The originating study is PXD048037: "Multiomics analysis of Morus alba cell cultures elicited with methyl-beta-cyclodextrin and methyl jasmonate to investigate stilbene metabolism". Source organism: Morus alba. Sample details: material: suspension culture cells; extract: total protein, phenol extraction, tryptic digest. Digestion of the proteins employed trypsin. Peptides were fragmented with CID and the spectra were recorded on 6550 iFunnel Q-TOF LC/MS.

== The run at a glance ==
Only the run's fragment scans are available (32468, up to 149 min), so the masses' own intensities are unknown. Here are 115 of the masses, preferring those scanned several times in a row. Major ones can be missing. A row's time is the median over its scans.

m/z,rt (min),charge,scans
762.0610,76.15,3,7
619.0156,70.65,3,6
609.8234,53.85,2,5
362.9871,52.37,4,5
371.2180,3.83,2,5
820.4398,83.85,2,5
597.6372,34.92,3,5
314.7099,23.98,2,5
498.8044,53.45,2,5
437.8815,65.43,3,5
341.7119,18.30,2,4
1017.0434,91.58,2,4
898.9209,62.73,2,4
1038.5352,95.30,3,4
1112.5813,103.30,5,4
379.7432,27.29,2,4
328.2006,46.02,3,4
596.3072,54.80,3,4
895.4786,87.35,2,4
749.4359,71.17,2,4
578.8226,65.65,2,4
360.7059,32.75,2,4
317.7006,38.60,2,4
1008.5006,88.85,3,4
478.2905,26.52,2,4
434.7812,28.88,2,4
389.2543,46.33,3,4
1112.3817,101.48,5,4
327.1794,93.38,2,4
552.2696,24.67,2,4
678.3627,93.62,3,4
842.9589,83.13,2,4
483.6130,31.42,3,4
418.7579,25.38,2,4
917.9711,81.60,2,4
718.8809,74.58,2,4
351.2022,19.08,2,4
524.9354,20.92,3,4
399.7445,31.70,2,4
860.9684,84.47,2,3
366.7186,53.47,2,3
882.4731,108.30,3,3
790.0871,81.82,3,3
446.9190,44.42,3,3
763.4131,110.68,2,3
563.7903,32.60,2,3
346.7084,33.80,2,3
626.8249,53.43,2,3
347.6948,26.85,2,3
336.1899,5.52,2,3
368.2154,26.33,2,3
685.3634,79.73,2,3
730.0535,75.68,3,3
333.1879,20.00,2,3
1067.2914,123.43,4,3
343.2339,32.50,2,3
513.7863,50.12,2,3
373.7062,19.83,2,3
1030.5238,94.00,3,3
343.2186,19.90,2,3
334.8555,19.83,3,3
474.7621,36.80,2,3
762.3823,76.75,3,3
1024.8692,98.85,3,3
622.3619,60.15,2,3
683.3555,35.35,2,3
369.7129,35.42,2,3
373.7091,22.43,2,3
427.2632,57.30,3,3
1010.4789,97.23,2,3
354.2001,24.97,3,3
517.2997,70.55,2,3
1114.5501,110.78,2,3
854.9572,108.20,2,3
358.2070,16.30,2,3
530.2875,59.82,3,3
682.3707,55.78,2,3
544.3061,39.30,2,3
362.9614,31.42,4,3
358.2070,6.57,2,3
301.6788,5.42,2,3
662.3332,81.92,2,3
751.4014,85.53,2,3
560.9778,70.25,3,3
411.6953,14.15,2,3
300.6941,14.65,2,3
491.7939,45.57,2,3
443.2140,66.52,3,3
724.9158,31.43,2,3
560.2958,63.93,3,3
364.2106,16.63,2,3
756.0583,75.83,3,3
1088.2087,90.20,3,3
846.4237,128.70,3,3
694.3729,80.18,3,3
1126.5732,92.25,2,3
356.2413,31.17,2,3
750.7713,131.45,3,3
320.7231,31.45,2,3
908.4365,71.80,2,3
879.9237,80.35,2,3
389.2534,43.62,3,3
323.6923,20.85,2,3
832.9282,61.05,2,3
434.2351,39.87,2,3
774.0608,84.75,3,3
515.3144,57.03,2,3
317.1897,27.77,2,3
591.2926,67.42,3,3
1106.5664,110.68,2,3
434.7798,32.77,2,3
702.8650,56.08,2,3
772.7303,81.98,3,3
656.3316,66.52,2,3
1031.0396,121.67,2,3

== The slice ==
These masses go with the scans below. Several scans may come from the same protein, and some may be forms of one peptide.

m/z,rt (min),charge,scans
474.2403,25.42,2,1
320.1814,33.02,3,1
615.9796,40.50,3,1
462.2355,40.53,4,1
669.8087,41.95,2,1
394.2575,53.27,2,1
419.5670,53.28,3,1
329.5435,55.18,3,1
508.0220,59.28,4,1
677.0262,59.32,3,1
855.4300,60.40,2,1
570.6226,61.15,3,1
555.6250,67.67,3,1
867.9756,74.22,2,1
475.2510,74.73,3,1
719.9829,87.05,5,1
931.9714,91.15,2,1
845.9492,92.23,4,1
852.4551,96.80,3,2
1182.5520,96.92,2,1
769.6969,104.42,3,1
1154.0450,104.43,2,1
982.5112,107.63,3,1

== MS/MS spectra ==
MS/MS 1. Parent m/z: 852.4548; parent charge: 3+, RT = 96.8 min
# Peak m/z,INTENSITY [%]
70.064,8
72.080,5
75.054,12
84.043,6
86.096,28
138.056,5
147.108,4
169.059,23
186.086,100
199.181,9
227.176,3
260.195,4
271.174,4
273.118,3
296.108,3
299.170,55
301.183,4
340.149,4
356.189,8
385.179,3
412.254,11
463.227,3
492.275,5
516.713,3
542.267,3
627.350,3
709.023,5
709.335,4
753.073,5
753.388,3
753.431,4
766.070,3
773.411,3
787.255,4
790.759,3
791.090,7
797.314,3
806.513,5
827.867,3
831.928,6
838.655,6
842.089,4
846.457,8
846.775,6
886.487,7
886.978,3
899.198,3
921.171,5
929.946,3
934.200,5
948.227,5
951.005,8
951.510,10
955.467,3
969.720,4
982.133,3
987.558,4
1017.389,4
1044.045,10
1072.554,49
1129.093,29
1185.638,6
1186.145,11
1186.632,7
Explained peaks:
- immonium P, 70.064
- immonium E-H2O, 84.043
- immonium L/I, 86.096
- b2-NH3, 169.059
- b2, 186.086
- II-CO internal, 199.181
- II internal, 227.176
- y2, 260.195
- a3, 271.174
- b3, 299.170
- b4, 412.254
- y4, 492.275
- y20^3, 790.759
- y20^3 iso1, 791.090
- parent-H2O^3, 846.457
- parent-NH3^3, 846.775
- y15^2, 886.487
- y16^2, 951.005
- y16^2 iso1, 951.510
- y8, 987.558
- y17^2, 1044.045
- y18^2, 1072.554
- y19^2, 1129.093
- y20^2, 1185.638
- y20^2 iso1, 1186.145
First choice: GQIIGWENIELISDRPLETMLK - 90%

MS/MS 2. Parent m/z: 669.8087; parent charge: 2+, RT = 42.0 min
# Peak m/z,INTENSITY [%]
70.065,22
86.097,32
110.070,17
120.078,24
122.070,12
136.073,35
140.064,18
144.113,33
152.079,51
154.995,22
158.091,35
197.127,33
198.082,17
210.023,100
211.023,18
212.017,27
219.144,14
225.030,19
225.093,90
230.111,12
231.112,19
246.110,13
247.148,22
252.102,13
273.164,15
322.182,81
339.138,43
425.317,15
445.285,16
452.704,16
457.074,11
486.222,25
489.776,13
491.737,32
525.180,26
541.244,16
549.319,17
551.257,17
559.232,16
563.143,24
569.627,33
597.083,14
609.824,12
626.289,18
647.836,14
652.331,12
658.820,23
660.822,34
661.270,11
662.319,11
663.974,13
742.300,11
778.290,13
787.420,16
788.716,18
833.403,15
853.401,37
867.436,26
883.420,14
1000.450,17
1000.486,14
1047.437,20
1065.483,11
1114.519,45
Explained peaks:
- immonium L/I, 86.097
- immonium H, 110.070
- immonium F, 120.078
- y1-NH3, 158.091
- y2, 322.182
- b3, 339.138
- y8-H2O^2, 491.737
- y10^2, 626.289
- y5-NH3, 662.319
- y7, 853.401
- y8, 1000.486
- y9, 1114.519
First choice: SHNFSSIEDFR - 99%

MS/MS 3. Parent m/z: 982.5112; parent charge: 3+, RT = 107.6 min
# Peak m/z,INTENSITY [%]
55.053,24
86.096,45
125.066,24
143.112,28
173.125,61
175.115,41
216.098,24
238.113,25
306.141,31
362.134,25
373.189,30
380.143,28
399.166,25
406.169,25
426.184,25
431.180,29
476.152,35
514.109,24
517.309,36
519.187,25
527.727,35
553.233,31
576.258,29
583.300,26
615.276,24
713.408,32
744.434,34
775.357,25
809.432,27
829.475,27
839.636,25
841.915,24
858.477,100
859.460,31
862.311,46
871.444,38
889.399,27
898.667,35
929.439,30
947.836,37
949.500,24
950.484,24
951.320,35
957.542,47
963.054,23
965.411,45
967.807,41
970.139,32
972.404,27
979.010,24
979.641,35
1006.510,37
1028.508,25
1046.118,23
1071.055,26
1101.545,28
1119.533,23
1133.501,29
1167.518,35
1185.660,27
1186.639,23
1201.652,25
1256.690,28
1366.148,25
Explained peaks:
- immonium L/I, 86.096
- b2, 216.098
- y5, 517.309
- y7, 744.434
- y8, 858.477
- b18-H2O^2, 929.439
- y9, 957.542
- y19-NH3^2, 979.010
- b21^2, 1101.545
- y11, 1185.660
- y23^2, 1201.652
- y12, 1256.690
First choice: TNNTLSIIDSGIGMTK(carb)ADLVNNLGTIAR - 35%

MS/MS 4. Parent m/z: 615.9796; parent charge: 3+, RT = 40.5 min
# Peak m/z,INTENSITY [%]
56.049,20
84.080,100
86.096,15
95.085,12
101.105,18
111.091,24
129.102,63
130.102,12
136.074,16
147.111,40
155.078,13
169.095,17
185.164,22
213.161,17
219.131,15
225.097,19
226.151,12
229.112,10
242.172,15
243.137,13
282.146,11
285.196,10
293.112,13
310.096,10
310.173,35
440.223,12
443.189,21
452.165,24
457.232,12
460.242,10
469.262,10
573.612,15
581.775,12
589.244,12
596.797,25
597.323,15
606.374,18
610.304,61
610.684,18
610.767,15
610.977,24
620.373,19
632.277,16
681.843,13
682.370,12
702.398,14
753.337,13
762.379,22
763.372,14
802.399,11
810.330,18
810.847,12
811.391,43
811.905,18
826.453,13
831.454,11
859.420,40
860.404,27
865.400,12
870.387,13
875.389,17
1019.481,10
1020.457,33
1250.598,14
Explained peaks:
- immonium K-NH3, 84.080
- immonium L/I, 86.096
- a1, 101.105
- y1-H2O, 129.102
- immonium Y, 136.074
- y1, 147.111
- b3-H2O^2, 169.095
- b2, 226.151
- y2, 310.173
- y3-NH3, 440.223
- y3, 457.232
- b8-H2O^2, 469.262
- b5, 597.323
- parent-NH3^3, 610.304
- y11^2, 681.843
- y6, 762.379
- b7, 826.453
- y14^2, 859.420
- y8, 1020.457
First choice: KPEEITKEEYAAFYK - 99%

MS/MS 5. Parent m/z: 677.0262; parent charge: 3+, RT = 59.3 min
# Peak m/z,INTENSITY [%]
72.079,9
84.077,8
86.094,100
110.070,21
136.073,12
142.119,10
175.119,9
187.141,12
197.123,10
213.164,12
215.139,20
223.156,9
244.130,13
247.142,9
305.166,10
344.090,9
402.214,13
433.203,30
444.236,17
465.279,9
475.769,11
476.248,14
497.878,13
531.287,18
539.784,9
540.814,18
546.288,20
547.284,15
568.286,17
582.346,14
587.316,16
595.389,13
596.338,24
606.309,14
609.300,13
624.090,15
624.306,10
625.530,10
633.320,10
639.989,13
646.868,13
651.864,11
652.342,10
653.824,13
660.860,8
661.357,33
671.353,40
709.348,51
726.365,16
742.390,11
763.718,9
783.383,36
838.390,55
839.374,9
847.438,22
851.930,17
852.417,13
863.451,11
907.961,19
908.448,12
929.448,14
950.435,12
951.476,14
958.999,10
Explained peaks:
- immonium L/I, 86.094
- immonium H, 110.070
- immonium Y, 136.073
- y1, 175.119
- a2, 187.141
- b2, 215.139
- y3, 433.203
- b4, 465.279
- b8^2, 475.769
- y7^2, 476.248
- b9-NH3^2, 531.287
- y4, 546.288
- b10^2, 596.338
- b11-H2O^2, 651.864
- b11-NH3^2, 652.342
- b11^2, 660.860
- parent-NH3^3, 671.353
- y5, 709.348
- y11^2, 726.365
- b12^2, 742.390
- y6, 838.390
- b14^2, 863.451
- y14^2, 907.961
- y7, 951.476
First choice: ITLHLKEDQLEYLEER - 99%

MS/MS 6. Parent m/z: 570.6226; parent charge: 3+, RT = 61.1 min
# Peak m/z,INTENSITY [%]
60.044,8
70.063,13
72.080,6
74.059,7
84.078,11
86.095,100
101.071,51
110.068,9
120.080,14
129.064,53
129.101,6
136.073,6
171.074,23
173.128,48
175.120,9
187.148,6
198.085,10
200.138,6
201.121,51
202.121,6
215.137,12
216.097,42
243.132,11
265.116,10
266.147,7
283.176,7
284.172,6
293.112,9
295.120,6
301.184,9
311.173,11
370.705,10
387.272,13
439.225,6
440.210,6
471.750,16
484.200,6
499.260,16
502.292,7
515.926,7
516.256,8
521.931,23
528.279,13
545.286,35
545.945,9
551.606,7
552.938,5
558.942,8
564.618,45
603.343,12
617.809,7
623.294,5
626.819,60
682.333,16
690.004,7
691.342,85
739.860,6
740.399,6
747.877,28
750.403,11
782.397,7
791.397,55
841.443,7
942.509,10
Explained peaks:
- immonium S, 60.044
- immonium V, 72.080
- immonium T, 74.059
- immonium L/I, 86.095
- a2, 101.071
- immonium F, 120.080
- b2, 129.064
- immonium Y, 136.073
- SL-CO internal, 173.128
- y1, 175.120
- b3-H2O, 198.085
- SL internal, 201.121
- LE-CO internal, 215.137
- b3, 216.097
- LE internal, 243.132
- EY-CO internal, 265.116
- EY internal, 293.112
- b4-H2O, 311.173
- y6^2, 370.705
- y3, 387.272
- b5-H2O, 440.210
- y8^2, 471.750
- y4, 502.292
- y9^2, 545.286
- parent-H2O^3, 564.618
- y5, 603.343
- y10-H2O^2, 617.809
- y10^2, 626.819
- y11-H2O^2, 682.333
- y11^2, 691.342
- y6, 740.399
- y12^2, 747.877
- y13-H2O^2, 782.397
- y13^2, 791.397
- y7, 841.443
- y8, 942.509
First choice: GASLEYFTTHTDLVR - 99%

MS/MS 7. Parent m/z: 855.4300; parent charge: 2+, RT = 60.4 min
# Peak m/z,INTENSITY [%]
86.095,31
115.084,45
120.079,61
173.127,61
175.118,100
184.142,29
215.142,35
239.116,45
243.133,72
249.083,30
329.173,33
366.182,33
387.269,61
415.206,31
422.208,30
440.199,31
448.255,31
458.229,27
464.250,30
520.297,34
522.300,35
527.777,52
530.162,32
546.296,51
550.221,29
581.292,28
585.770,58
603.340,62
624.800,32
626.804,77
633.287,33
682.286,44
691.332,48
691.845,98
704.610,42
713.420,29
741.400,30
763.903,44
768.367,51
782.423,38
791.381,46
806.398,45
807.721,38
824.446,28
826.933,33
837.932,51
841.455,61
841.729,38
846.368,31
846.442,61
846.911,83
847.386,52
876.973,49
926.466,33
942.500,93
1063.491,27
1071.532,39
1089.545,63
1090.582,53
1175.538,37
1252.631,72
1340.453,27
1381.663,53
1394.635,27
The same neutral mass as scan 6, at another charge. Recurring here: that scan's y1, y3, y5, y7, y8 and y11^2.
Explained peaks:
- immonium L/I, 86.095
- immonium F, 120.079
- y1, 175.118
- y3, 387.269
- b5, 458.229
- y5, 603.340
- y11^2, 691.332
- b7, 768.367
- y14^2, 826.933
- y7, 841.455
- parent-NH3^2, 846.911
- y8, 942.500
- y10, 1252.631
- y11, 1381.663
First choice: GASLEYFTTHTDLVR - 99%

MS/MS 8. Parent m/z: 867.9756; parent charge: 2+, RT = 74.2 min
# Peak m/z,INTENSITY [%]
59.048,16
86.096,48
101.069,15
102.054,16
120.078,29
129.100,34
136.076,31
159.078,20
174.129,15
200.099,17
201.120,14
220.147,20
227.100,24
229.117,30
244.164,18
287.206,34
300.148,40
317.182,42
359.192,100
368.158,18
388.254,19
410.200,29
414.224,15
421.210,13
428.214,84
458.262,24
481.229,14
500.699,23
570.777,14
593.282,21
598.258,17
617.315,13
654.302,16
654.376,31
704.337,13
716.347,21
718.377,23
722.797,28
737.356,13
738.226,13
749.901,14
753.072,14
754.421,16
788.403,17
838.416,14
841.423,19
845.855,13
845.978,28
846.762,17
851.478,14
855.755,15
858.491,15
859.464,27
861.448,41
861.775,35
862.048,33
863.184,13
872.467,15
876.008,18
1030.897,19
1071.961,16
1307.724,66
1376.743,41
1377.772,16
Explained peaks:
- immonium L/I, 86.096
- immonium Q, 101.069
- immonium E, 102.054
- immonium F, 120.078
- a2, 201.120
- b2, 229.117
- y3, 359.192
- b4-H2O, 410.200
- b4, 428.214
- y4, 458.262
- b6, 654.302
- y11^2, 654.376
- parent-NH3^2, 859.464
- y11, 1307.724
- b12, 1376.743
First choice: LDAQPELFIHIVPDK - 90%

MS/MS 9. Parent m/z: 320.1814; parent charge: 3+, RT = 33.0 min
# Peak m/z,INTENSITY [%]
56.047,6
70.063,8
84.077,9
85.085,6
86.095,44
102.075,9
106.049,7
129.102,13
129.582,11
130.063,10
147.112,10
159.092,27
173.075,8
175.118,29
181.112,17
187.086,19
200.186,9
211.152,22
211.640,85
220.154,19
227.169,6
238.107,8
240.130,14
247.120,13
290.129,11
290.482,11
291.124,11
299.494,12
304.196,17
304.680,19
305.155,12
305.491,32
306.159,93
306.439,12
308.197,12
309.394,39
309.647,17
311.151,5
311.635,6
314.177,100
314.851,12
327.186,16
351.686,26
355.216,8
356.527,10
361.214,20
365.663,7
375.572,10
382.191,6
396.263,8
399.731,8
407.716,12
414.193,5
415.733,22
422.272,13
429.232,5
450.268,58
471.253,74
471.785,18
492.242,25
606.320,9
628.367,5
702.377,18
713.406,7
Explained peaks:
- immonium P, 70.063
- immonium L/I, 86.095
- immonium W, 159.092
- y1, 175.118
- y3-NH3^2, 238.107
- b2-NH3, 240.130
- y2, 306.159
- parent-H2O^3, 314.177
- b5^2, 327.186
- y5^2, 351.686
- y6^2, 415.733
- b4-NH3, 450.268
- y3, 492.242
- y5, 702.377
First choice: QKPIWMR - 98%

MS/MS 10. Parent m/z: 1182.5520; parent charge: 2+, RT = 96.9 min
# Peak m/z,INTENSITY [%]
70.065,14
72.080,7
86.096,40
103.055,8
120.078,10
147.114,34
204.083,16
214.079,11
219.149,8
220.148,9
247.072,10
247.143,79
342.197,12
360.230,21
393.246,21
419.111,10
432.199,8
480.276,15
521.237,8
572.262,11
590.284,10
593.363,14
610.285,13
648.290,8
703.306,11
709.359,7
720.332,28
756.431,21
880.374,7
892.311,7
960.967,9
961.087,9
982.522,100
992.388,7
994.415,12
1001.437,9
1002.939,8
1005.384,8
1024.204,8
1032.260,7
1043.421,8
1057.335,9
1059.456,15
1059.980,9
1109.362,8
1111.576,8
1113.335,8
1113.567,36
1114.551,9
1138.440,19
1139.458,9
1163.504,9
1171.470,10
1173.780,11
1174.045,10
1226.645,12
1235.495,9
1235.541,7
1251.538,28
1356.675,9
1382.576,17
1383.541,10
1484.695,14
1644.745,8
Explained peaks:
- immonium P, 70.065
- immonium V, 72.080
- immonium L/I, 86.096
- immonium F, 120.078
- y1, 147.114
- a2, 219.149
- MD internal, 247.072
- b2, 247.143
- b3, 360.230
- y3, 393.246
- y4, 480.276
- PEYLS internal, 590.284
- y5, 593.363
- b6-NH3, 703.306
- b6, 720.332
- y6, 756.431
- b7, 880.374
- y8, 982.522
- b8-NH3, 992.388
- y16-NH3^2, 994.415
- y16^2, 1002.939
- y9, 1113.567
- b9, 1138.440
- parent-NH3^2, 1174.045
- y10, 1226.645
- b10, 1251.538
- b11, 1382.576
- y13, 1644.745
First choice: VFIMDNC(cam)EELMPEYLSFVK - 99%

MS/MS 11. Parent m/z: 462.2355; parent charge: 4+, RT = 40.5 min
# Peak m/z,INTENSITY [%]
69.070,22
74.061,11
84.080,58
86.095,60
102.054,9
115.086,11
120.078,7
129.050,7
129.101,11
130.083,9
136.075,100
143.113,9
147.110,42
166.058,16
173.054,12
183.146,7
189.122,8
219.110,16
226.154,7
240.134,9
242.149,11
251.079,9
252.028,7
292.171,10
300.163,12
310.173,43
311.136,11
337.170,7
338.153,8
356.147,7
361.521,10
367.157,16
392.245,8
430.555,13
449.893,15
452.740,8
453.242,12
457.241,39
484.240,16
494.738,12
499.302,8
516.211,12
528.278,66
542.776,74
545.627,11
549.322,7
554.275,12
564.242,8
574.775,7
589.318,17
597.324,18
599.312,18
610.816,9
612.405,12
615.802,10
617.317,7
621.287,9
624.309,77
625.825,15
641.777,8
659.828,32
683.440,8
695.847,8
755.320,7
The same neutral mass as scan 4, in a different charge state and at about the same time. Recurring here: scan 4's b2, b5, y1, y2 and y3.
Explained peaks:
- y1^2, 74.061
- immonium K-NH3, 84.080
- immonium L/I, 86.095
- immonium E, 102.054
- immonium F, 120.078
- y1-H2O, 129.101
- y1-NH3, 130.083
- immonium Y, 136.075
- y1, 147.110
- AF internal, 219.110
- b2, 226.154
- y5^2, 300.163
- y2, 310.173
- FY internal, 311.136
- y3, 457.241
- b4, 484.240
- y4, 528.278
- b9^2, 542.776
- y9^2, 574.775
- b5, 597.324
- y5, 599.312
- b10-NH3^2, 615.802
- b10^2, 624.309
- b11^2, 659.828
First choice: KPEEITKEEYAAFYK - 99%

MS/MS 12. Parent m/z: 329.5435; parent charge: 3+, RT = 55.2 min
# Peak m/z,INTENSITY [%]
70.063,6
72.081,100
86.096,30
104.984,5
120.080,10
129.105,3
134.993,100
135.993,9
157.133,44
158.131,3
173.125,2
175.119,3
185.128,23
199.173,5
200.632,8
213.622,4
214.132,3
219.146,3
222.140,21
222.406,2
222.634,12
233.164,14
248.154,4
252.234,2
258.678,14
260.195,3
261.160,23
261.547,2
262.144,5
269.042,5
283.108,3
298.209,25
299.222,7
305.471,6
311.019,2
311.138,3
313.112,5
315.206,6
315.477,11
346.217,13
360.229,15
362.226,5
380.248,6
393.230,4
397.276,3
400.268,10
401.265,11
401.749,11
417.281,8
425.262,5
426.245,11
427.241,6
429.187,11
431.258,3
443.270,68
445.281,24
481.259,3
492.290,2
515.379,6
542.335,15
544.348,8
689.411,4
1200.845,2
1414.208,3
Explained peaks:
- immonium P, 70.063
- immonium V, 72.081
- immonium L/I, 86.096
- immonium F, 120.080
- a2, 157.133
- y1, 175.119
- b2, 185.128
- y3^2, 222.140
- LF-CO internal, 233.164
- LF internal, 261.160
- b3, 298.209
- y2, 346.217
- LFV internal, 360.229
- y6-NH3^2, 393.230
- y6^2, 401.749
- y3-H2O, 425.262
- y3-NH3, 426.245
- y3, 443.270
- b4, 445.281
- y4, 542.335
- b5, 544.348
- y5, 689.411
First choice: AILFVPK(carb)R - 90%

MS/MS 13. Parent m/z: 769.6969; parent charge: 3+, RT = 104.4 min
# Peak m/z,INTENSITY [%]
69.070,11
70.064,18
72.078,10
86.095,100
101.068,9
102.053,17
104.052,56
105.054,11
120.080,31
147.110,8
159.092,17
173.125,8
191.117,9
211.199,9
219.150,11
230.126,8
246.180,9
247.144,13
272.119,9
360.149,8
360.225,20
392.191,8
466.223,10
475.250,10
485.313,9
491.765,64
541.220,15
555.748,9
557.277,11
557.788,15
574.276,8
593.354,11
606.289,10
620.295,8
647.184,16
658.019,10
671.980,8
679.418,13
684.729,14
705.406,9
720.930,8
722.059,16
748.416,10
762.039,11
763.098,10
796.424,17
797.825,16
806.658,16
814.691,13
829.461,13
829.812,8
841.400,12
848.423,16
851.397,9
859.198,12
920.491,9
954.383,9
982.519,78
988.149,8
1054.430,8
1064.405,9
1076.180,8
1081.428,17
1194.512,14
Against scan 10, this peptide measures about 57.02 Da lighter. Recurring here: scan 10's b2, b3, y1, y5 and y8. Shifted by that mass: scan 10's b9 to 1081.428, b10 to 1194.512.
Explained peaks:
- immonium P, 70.064
- immonium V, 72.078
- immonium L/I, 86.095
- immonium M, 104.052
- immonium M iso1, 105.054
- immonium F, 120.080
- y1, 147.110
- a2, 219.150
- y2, 246.180
- b2, 247.144
- b3, 360.225
- y8^2, 491.765
- y9^2, 557.277
- y5, 593.354
- b5, 606.289
- y14^2, 851.397
- y8, 982.519
- b9-NH3, 1064.405
- b9, 1081.428
- b10, 1194.512
First choice: VFIMDNCEELMPEYLSFVK - 99%

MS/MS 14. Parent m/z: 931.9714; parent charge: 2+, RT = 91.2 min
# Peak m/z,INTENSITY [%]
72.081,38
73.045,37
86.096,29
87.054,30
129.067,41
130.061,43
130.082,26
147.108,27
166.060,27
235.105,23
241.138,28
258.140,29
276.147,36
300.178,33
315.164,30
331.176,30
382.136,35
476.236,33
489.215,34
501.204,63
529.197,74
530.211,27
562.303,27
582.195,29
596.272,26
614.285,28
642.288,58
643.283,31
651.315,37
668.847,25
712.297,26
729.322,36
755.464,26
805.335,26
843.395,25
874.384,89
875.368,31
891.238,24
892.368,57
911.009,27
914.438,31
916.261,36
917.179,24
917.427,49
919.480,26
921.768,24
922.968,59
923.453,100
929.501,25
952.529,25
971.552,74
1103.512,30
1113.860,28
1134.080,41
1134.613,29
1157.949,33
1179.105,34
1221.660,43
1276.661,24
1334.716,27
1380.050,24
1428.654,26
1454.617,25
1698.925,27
Explained peaks:
- immonium V, 72.081
- immonium L/I, 86.096
- b1, 166.060
- y2-H2O, 258.140
- b3, 382.136
- a4, 501.204
- b4, 529.197
- b5, 642.288
- b6, 729.322
- b7-H2O, 874.384
- b7, 892.368
- parent-H2O^2, 922.968
- parent-NH3^2, 923.453
- y8, 971.552
- y9, 1134.613
- y10, 1221.660
- y11, 1334.716
First choice: (fo)-HSEFISYPISLWVEK - 40%

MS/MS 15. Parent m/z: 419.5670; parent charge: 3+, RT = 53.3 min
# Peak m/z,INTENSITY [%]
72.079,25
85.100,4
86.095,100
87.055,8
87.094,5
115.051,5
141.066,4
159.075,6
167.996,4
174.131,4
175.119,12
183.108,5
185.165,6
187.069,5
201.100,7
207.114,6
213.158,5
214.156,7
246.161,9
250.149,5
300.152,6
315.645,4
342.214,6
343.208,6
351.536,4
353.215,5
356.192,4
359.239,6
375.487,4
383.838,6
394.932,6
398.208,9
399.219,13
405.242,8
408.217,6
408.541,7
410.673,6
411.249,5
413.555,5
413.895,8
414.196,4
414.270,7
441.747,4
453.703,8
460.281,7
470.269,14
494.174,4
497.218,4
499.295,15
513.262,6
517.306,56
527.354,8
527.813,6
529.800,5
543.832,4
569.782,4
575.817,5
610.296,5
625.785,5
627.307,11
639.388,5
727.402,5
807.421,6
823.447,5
Explained peaks:
- immonium V, 72.079
- immonium L/I, 86.095
- immonium N, 87.055
- a2, 159.075
- y1, 175.119
- LV-CO internal, 185.165
- b2, 187.069
- LV internal, 213.158
- y2, 246.161
- y5-H2O^2, 250.149
- b3, 300.152
- y3-NH3, 342.214
- y3, 359.239
- b4, 399.219
- parent-H2O^3, 413.555
- parent-NH3^3, 413.895
- y4, 460.281
- y9-H2O^2, 470.269
- y5-H2O, 499.295
- b5, 513.262
- y5, 517.306
- b6, 627.307
- y7-NH3, 727.402
First choice: ADLVNNLGTIAR - 90%

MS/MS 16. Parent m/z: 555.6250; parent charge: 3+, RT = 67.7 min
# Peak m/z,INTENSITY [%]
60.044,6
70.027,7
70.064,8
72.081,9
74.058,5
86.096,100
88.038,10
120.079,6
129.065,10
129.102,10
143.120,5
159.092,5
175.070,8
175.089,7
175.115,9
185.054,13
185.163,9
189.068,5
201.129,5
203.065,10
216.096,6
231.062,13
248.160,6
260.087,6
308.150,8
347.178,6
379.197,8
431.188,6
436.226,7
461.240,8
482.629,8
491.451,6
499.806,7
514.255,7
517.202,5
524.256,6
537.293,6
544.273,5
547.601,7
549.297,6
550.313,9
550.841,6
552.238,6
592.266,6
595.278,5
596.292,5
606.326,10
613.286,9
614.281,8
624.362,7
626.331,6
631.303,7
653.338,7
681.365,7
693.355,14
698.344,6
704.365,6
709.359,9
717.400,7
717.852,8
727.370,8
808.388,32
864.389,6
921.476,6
Explained peaks:
- immonium S, 60.044
- immonium L/I, 86.096
- immonium D, 88.038
- y1-H2O, 129.102
- DS-CO internal, 175.070
- DS-H2O internal, 185.054
- GM internal, 189.068
- DS internal, 203.065
- b2, 216.096
- y2, 248.160
- DSG internal, 260.087
- y7^2, 347.178
- y3, 379.197
- b4, 431.188
- y4, 436.226
- y9^2, 461.240
- b5, 544.273
- y5, 549.297
- y6, 606.326
- b6-H2O, 613.286
- b6-NH3, 614.281
- b6, 631.303
- y7, 693.355
- b7-NH3, 727.370
- y8, 808.388
- y9, 921.476
First choice: TNNTLSIIDSGIGMTK - 99%

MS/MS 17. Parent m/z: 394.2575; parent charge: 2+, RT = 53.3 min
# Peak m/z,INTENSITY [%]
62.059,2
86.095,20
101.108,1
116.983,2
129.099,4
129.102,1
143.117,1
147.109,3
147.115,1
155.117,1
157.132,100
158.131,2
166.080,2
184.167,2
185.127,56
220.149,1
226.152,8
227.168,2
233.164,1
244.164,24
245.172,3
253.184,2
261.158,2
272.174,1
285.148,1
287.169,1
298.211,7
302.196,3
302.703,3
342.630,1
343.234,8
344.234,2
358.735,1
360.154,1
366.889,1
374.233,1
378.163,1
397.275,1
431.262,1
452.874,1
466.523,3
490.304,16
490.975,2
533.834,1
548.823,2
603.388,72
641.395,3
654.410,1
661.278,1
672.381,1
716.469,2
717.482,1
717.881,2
Compared with scan 12, this peptide measures about 199.11 Da lighter. Shared peaks include that scan's b2 and b3. Shifted by that mass, divided by the ion's charge: that scan's y3 to 244.164 (y2 here), y4 to 343.234 (y3 here), y5 to 490.304 (y4 here), y6^2 to 302.196 (y5^2 here).
Explained peaks:
- immonium L/I, 86.095
- immonium K, 101.108
- y1-H2O, 129.102
- y1, 147.115
- a2, 157.132
- b2, 185.127
- LF-CO internal, 233.164
- y2, 244.164
- LF internal, 261.158
- b3, 298.211
- y5^2, 302.196
- y3, 343.234
- y6^2, 358.735
- y4, 490.304
- y5, 603.388
- b6, 641.395
- y6, 716.469
First choice: AILFVPK - 99%

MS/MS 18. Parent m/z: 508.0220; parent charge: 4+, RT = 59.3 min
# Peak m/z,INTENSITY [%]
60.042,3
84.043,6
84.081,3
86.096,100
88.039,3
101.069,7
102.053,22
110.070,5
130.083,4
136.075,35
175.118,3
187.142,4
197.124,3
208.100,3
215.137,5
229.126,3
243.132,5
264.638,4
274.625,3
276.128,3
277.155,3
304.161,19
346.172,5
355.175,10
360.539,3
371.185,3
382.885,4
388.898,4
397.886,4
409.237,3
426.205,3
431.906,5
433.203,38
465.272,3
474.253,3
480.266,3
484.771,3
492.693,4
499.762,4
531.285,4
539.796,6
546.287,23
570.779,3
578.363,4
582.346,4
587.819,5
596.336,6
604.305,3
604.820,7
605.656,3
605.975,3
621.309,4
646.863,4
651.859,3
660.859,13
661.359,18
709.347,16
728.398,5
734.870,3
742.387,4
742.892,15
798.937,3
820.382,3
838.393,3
The same neutral mass as scan 5, at another charge and at about the same time. The peaks in common include scan 5's b10^2, b11^2, b12^2, y1, y3, y4, y5 and y6.
Explained peaks:
- immonium E-H2O, 84.043
- immonium K-NH3, 84.081
- immonium L/I, 86.096
- immonium D, 88.039
- immonium Q, 101.069
- immonium E, 102.053
- immonium H, 110.070
- immonium Y, 136.075
- y1, 175.118
- a2, 187.142
- y3-H2O^2, 208.100
- b2, 215.137
- LE internal, 243.132
- y4-H2O^2, 264.638
- YL internal, 277.155
- y2, 304.161
- y5-H2O^2, 346.172
- y5^2, 355.175
- y3, 433.203
- b9-NH3^2, 531.285
- b9^2, 539.796
- y4, 546.287
- b5, 578.363
- b10-NH3^2, 587.819
- b10^2, 596.336
- b11-H2O^2, 651.859
- b11^2, 660.859
- b11^2 iso1, 661.359
- y5, 709.347
- b12^2, 742.387
- b13^2, 798.937
- y6-H2O, 820.382
- y6, 838.393
First choice: ITLHLKEDQLEYLEER - 99%

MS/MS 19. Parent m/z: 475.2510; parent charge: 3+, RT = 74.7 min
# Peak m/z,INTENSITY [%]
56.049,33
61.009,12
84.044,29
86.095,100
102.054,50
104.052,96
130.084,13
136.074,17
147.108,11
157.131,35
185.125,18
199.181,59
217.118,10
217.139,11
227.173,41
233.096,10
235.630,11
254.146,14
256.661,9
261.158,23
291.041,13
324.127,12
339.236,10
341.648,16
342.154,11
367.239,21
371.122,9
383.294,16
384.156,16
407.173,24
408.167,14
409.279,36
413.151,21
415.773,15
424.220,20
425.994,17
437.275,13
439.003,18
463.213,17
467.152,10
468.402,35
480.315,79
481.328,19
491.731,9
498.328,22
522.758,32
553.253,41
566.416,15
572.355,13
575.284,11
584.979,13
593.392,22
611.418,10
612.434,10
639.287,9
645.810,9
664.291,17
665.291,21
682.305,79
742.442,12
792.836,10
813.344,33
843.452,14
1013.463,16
Explained peaks:
- immonium E-H2O, 84.044
- immonium L/I, 86.095
- immonium E, 102.054
- immonium M, 104.052
- y1-NH3, 130.084
- immonium Y, 136.074
- a2, 199.181
- b2, 227.173
- y2, 261.158
- y6^2, 407.173
- y3, 424.220
- b5-H2O, 480.315
- b5, 498.328
- y4, 553.253
- b6-H2O, 593.392
- b6, 611.418
- y5-H2O, 664.291
- y5, 682.305
- b7, 742.442
- y6, 813.344
- y8, 1013.463
First choice: ILIASIMEEYNK - 90%

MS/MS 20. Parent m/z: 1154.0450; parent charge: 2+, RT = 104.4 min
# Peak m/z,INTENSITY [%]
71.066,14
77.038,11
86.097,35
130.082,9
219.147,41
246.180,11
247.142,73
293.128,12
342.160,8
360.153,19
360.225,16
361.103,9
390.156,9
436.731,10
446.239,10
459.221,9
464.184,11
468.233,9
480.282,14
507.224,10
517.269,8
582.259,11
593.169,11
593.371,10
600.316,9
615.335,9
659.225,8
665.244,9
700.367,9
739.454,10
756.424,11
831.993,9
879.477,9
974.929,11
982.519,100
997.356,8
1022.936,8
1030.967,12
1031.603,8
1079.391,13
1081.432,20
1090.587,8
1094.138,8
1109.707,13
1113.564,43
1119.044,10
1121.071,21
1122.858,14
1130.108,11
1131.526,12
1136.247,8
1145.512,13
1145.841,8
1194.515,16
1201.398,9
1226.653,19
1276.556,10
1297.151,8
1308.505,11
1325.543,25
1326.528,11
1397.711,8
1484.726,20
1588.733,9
Same neutral mass as scan 13, in a different charge state and at about the same time. Recurring here: that scan's b2, b3, b9, b10, y2 and y8.
Explained peaks:
- immonium L/I, 86.097
- a2, 219.147
- y2, 246.180
- b2, 247.142
- b3, 360.225
- y4, 480.282
- FIMD internal, 507.224
- y5, 593.371
- y6, 756.424
- y8, 982.519
- y17^2, 1030.967
- b9, 1081.432
- y9, 1113.564
- parent-NH3^2, 1145.512
- b10, 1194.515
- y10, 1226.653
- b11-NH3, 1308.505
- b11, 1325.543
- y12, 1484.726
First choice: VFIMDNCEELMPEYLSFVK - 99%

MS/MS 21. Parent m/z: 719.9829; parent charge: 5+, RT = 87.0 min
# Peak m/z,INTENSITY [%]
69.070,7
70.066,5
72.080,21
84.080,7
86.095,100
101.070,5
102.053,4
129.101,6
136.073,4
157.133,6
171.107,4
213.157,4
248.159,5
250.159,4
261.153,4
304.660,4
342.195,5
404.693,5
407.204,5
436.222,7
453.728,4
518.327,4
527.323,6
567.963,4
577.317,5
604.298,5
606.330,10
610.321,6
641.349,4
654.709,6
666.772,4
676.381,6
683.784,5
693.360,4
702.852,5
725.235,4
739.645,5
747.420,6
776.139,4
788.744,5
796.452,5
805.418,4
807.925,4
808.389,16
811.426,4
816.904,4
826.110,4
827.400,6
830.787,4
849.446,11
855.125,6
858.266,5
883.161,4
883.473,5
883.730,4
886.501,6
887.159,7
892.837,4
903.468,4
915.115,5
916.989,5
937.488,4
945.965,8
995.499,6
Relative to scan 16, the neutral mass is about 1931.02 Da heavier. Shared peaks include that scan's y2, y4, y6, y7 and y8.
Explained peaks:
- immonium P, 70.066
- immonium V, 72.080
- immonium K-NH3, 84.080
- immonium L/I, 86.095
- immonium Q, 101.070
- immonium E, 102.053
- y1-H2O, 129.101
- y2, 248.159
- y8^2, 404.693
- y4, 436.222
- y6, 606.330
- y7, 693.360
- b14^2, 796.452
- y8, 808.389
- y9-H2O, 903.468
- y18-NH3^2, 945.965
First choice: SKLDAQPELFIHIVPDKTNNTLSIIDSGIGMTK - 60%

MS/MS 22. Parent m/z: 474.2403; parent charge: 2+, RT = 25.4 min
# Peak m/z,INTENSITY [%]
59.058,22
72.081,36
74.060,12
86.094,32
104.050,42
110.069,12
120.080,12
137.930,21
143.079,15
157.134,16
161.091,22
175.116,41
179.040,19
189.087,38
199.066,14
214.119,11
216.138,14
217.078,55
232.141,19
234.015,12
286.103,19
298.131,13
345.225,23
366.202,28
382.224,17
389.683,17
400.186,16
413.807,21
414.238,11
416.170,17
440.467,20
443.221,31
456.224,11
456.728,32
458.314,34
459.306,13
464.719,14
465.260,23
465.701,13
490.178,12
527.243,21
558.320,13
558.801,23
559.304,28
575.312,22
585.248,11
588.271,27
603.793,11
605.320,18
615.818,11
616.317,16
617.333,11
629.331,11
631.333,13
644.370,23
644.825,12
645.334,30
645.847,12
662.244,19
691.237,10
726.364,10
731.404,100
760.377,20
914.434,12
Explained peaks:
- immonium T, 74.060
- immonium L/I, 86.094
- y1, 175.116
- a2, 189.087
- b2, 217.078
- y2, 232.141
- b3-H2O, 286.103
- y3, 345.225
- y7^2, 366.202
- y4, 458.314
- b5, 490.178
- b6-H2O, 585.248
- y6, 644.370
- y7, 731.404
First choice: DTSGEILGR - 90%

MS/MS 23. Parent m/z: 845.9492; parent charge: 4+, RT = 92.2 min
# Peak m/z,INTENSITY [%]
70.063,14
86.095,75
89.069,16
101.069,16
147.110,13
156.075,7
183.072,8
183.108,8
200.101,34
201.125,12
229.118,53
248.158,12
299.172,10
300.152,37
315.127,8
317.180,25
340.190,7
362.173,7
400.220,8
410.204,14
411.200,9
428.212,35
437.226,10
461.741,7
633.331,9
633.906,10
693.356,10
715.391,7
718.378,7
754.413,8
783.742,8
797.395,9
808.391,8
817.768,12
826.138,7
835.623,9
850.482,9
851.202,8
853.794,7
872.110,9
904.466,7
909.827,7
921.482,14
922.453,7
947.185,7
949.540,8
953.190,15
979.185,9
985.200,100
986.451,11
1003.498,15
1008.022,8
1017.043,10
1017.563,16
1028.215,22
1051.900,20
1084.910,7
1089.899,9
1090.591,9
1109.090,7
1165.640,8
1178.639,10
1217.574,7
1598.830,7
Against scan 16, this peptide measures about 1715.91 Da heavier. Shared peaks include scan 16's y2, y7, y8 and y9.
Explained peaks:
- immonium P, 70.063
- immonium L/I, 86.095
- y1, 147.110
- AQ internal, 200.101
- a2, 201.125
- b2, 229.118
- y2, 248.158
- b3, 300.152
- DAQ internal, 315.127
- y3-NH3, 362.173
- a4, 400.220
- b4-H2O, 410.204
- b4, 428.212
- y7, 693.356
- y8, 808.391
- y25^3, 909.827
- y9, 921.482
- y27^3, 985.200
- y30^3, 1089.899
- y21^2, 1109.090
First choice: LDAQPELFIHIVPDKTNNTLSIIDSGIGMTK - 90%

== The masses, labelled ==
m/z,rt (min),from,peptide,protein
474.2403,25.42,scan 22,DTSGEILGR,Heat shock cognate protein 80 (W9RXY8)
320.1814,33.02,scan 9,QKPIWMR,Heat shock cognate protein 80 (W9RXY8)
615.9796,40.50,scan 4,KPEEITKEEYAAFYK,Heat shock cognate protein 80 (W9RXY8)
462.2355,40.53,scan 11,KPEEITKEEYAAFYK,Heat shock cognate protein 80 (W9RXY8)
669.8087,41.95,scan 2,SHNFSSIEDFR,dihydropyrimidine dehydrogenase (NADP(+)) (W9RAZ6)
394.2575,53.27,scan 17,AILFVPK,Heat shock cognate protein 80 (W9RXY8)
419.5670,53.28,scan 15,ADLVNNLGTIAR,Heat shock cognate protein 80 (W9RXY8)
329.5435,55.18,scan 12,AILFVPK(carb)R,Heat shock cognate protein 80 (W9RXY8)
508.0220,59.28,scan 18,ITLHLKEDQLEYLEER,Heat shock cognate protein 80 (W9RXY8)
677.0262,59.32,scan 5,ITLHLKEDQLEYLEER,Heat shock cognate protein 80 (W9RXY8)
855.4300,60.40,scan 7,GASLEYFTTHTDLVR,dihydropyrimidine dehydrogenase (NADP(+)) (W9RAZ6)
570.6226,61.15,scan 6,GASLEYFTTHTDLVR,dihydropyrimidine dehydrogenase (NADP(+)) (W9RAZ6)
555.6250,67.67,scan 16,TNNTLSIIDSGIGMTK,Heat shock cognate protein 80 (W9RXY8)
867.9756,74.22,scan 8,LDAQPELFIHIVPDK,Heat shock cognate protein 80 (W9RXY8)
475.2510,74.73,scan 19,ILIASIMEEYNK,dihydropyrimidine dehydrogenase (NADP(+)) (W9RAZ6)
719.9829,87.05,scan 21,SKLDAQPELFIHIVPDKTNNTLSIIDSGIGMTK (uncertain),"Heat shock cognate protein 80 (W9RXY8), if the peptide is right"
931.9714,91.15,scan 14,(fo)-HSEFISYPISLWVEK (only a guess),"Heat shock cognate protein 80 (W9RXY8), if the peptide is right"
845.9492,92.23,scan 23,LDAQPELFIHIVPDKTNNTLSIIDSGIGMTK,Heat shock cognate protein 80 (W9RXY8)
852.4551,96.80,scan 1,GQIIGWENIELISDRPLETMLK,dihydropyrimidine dehydrogenase (NADP(+)) (W9RAZ6)
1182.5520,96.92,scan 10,VFIMDNC(cam)EELMPEYLSFVK,Heat shock cognate protein 80 (W9RXY8)
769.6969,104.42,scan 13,VFIMDNCEELMPEYLSFVK,Heat shock cognate protein 80 (W9RXY8)
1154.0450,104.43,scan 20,VFIMDNCEELMPEYLSFVK,Heat shock cognate protein 80 (W9RXY8)
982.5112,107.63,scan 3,TNNTLSIIDSGIGMTK(carb)ADLVNNLGTIAR (only a guess),"Heat shock cognate protein 80 (W9RXY8), if the peptide is right"

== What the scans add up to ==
- Scans 1, 2, 6, 7 and 19: 4 peptides of dihydropyrimidine dehydrogenase (NADP(+)) (L484_019329, W9RAZ6, Morus notabilis). These scans cover residues 118-139, 152-163 and 361-386 of its 423 residues.
- Scans 4, 5, 8, 9, 10, 11, 12, 13, 15, 16, 17, 18, 20, 22 and 23: 11 peptides of Heat shock cognate protein 80 (L484_020213, W9RXY8, Morus notabilis). These scans cover residues 57-99, 162-170, 174-189, 264-285, 310-317 and 339-357 of its 732 residues. Scans 3, 14 and 21 may belong here too.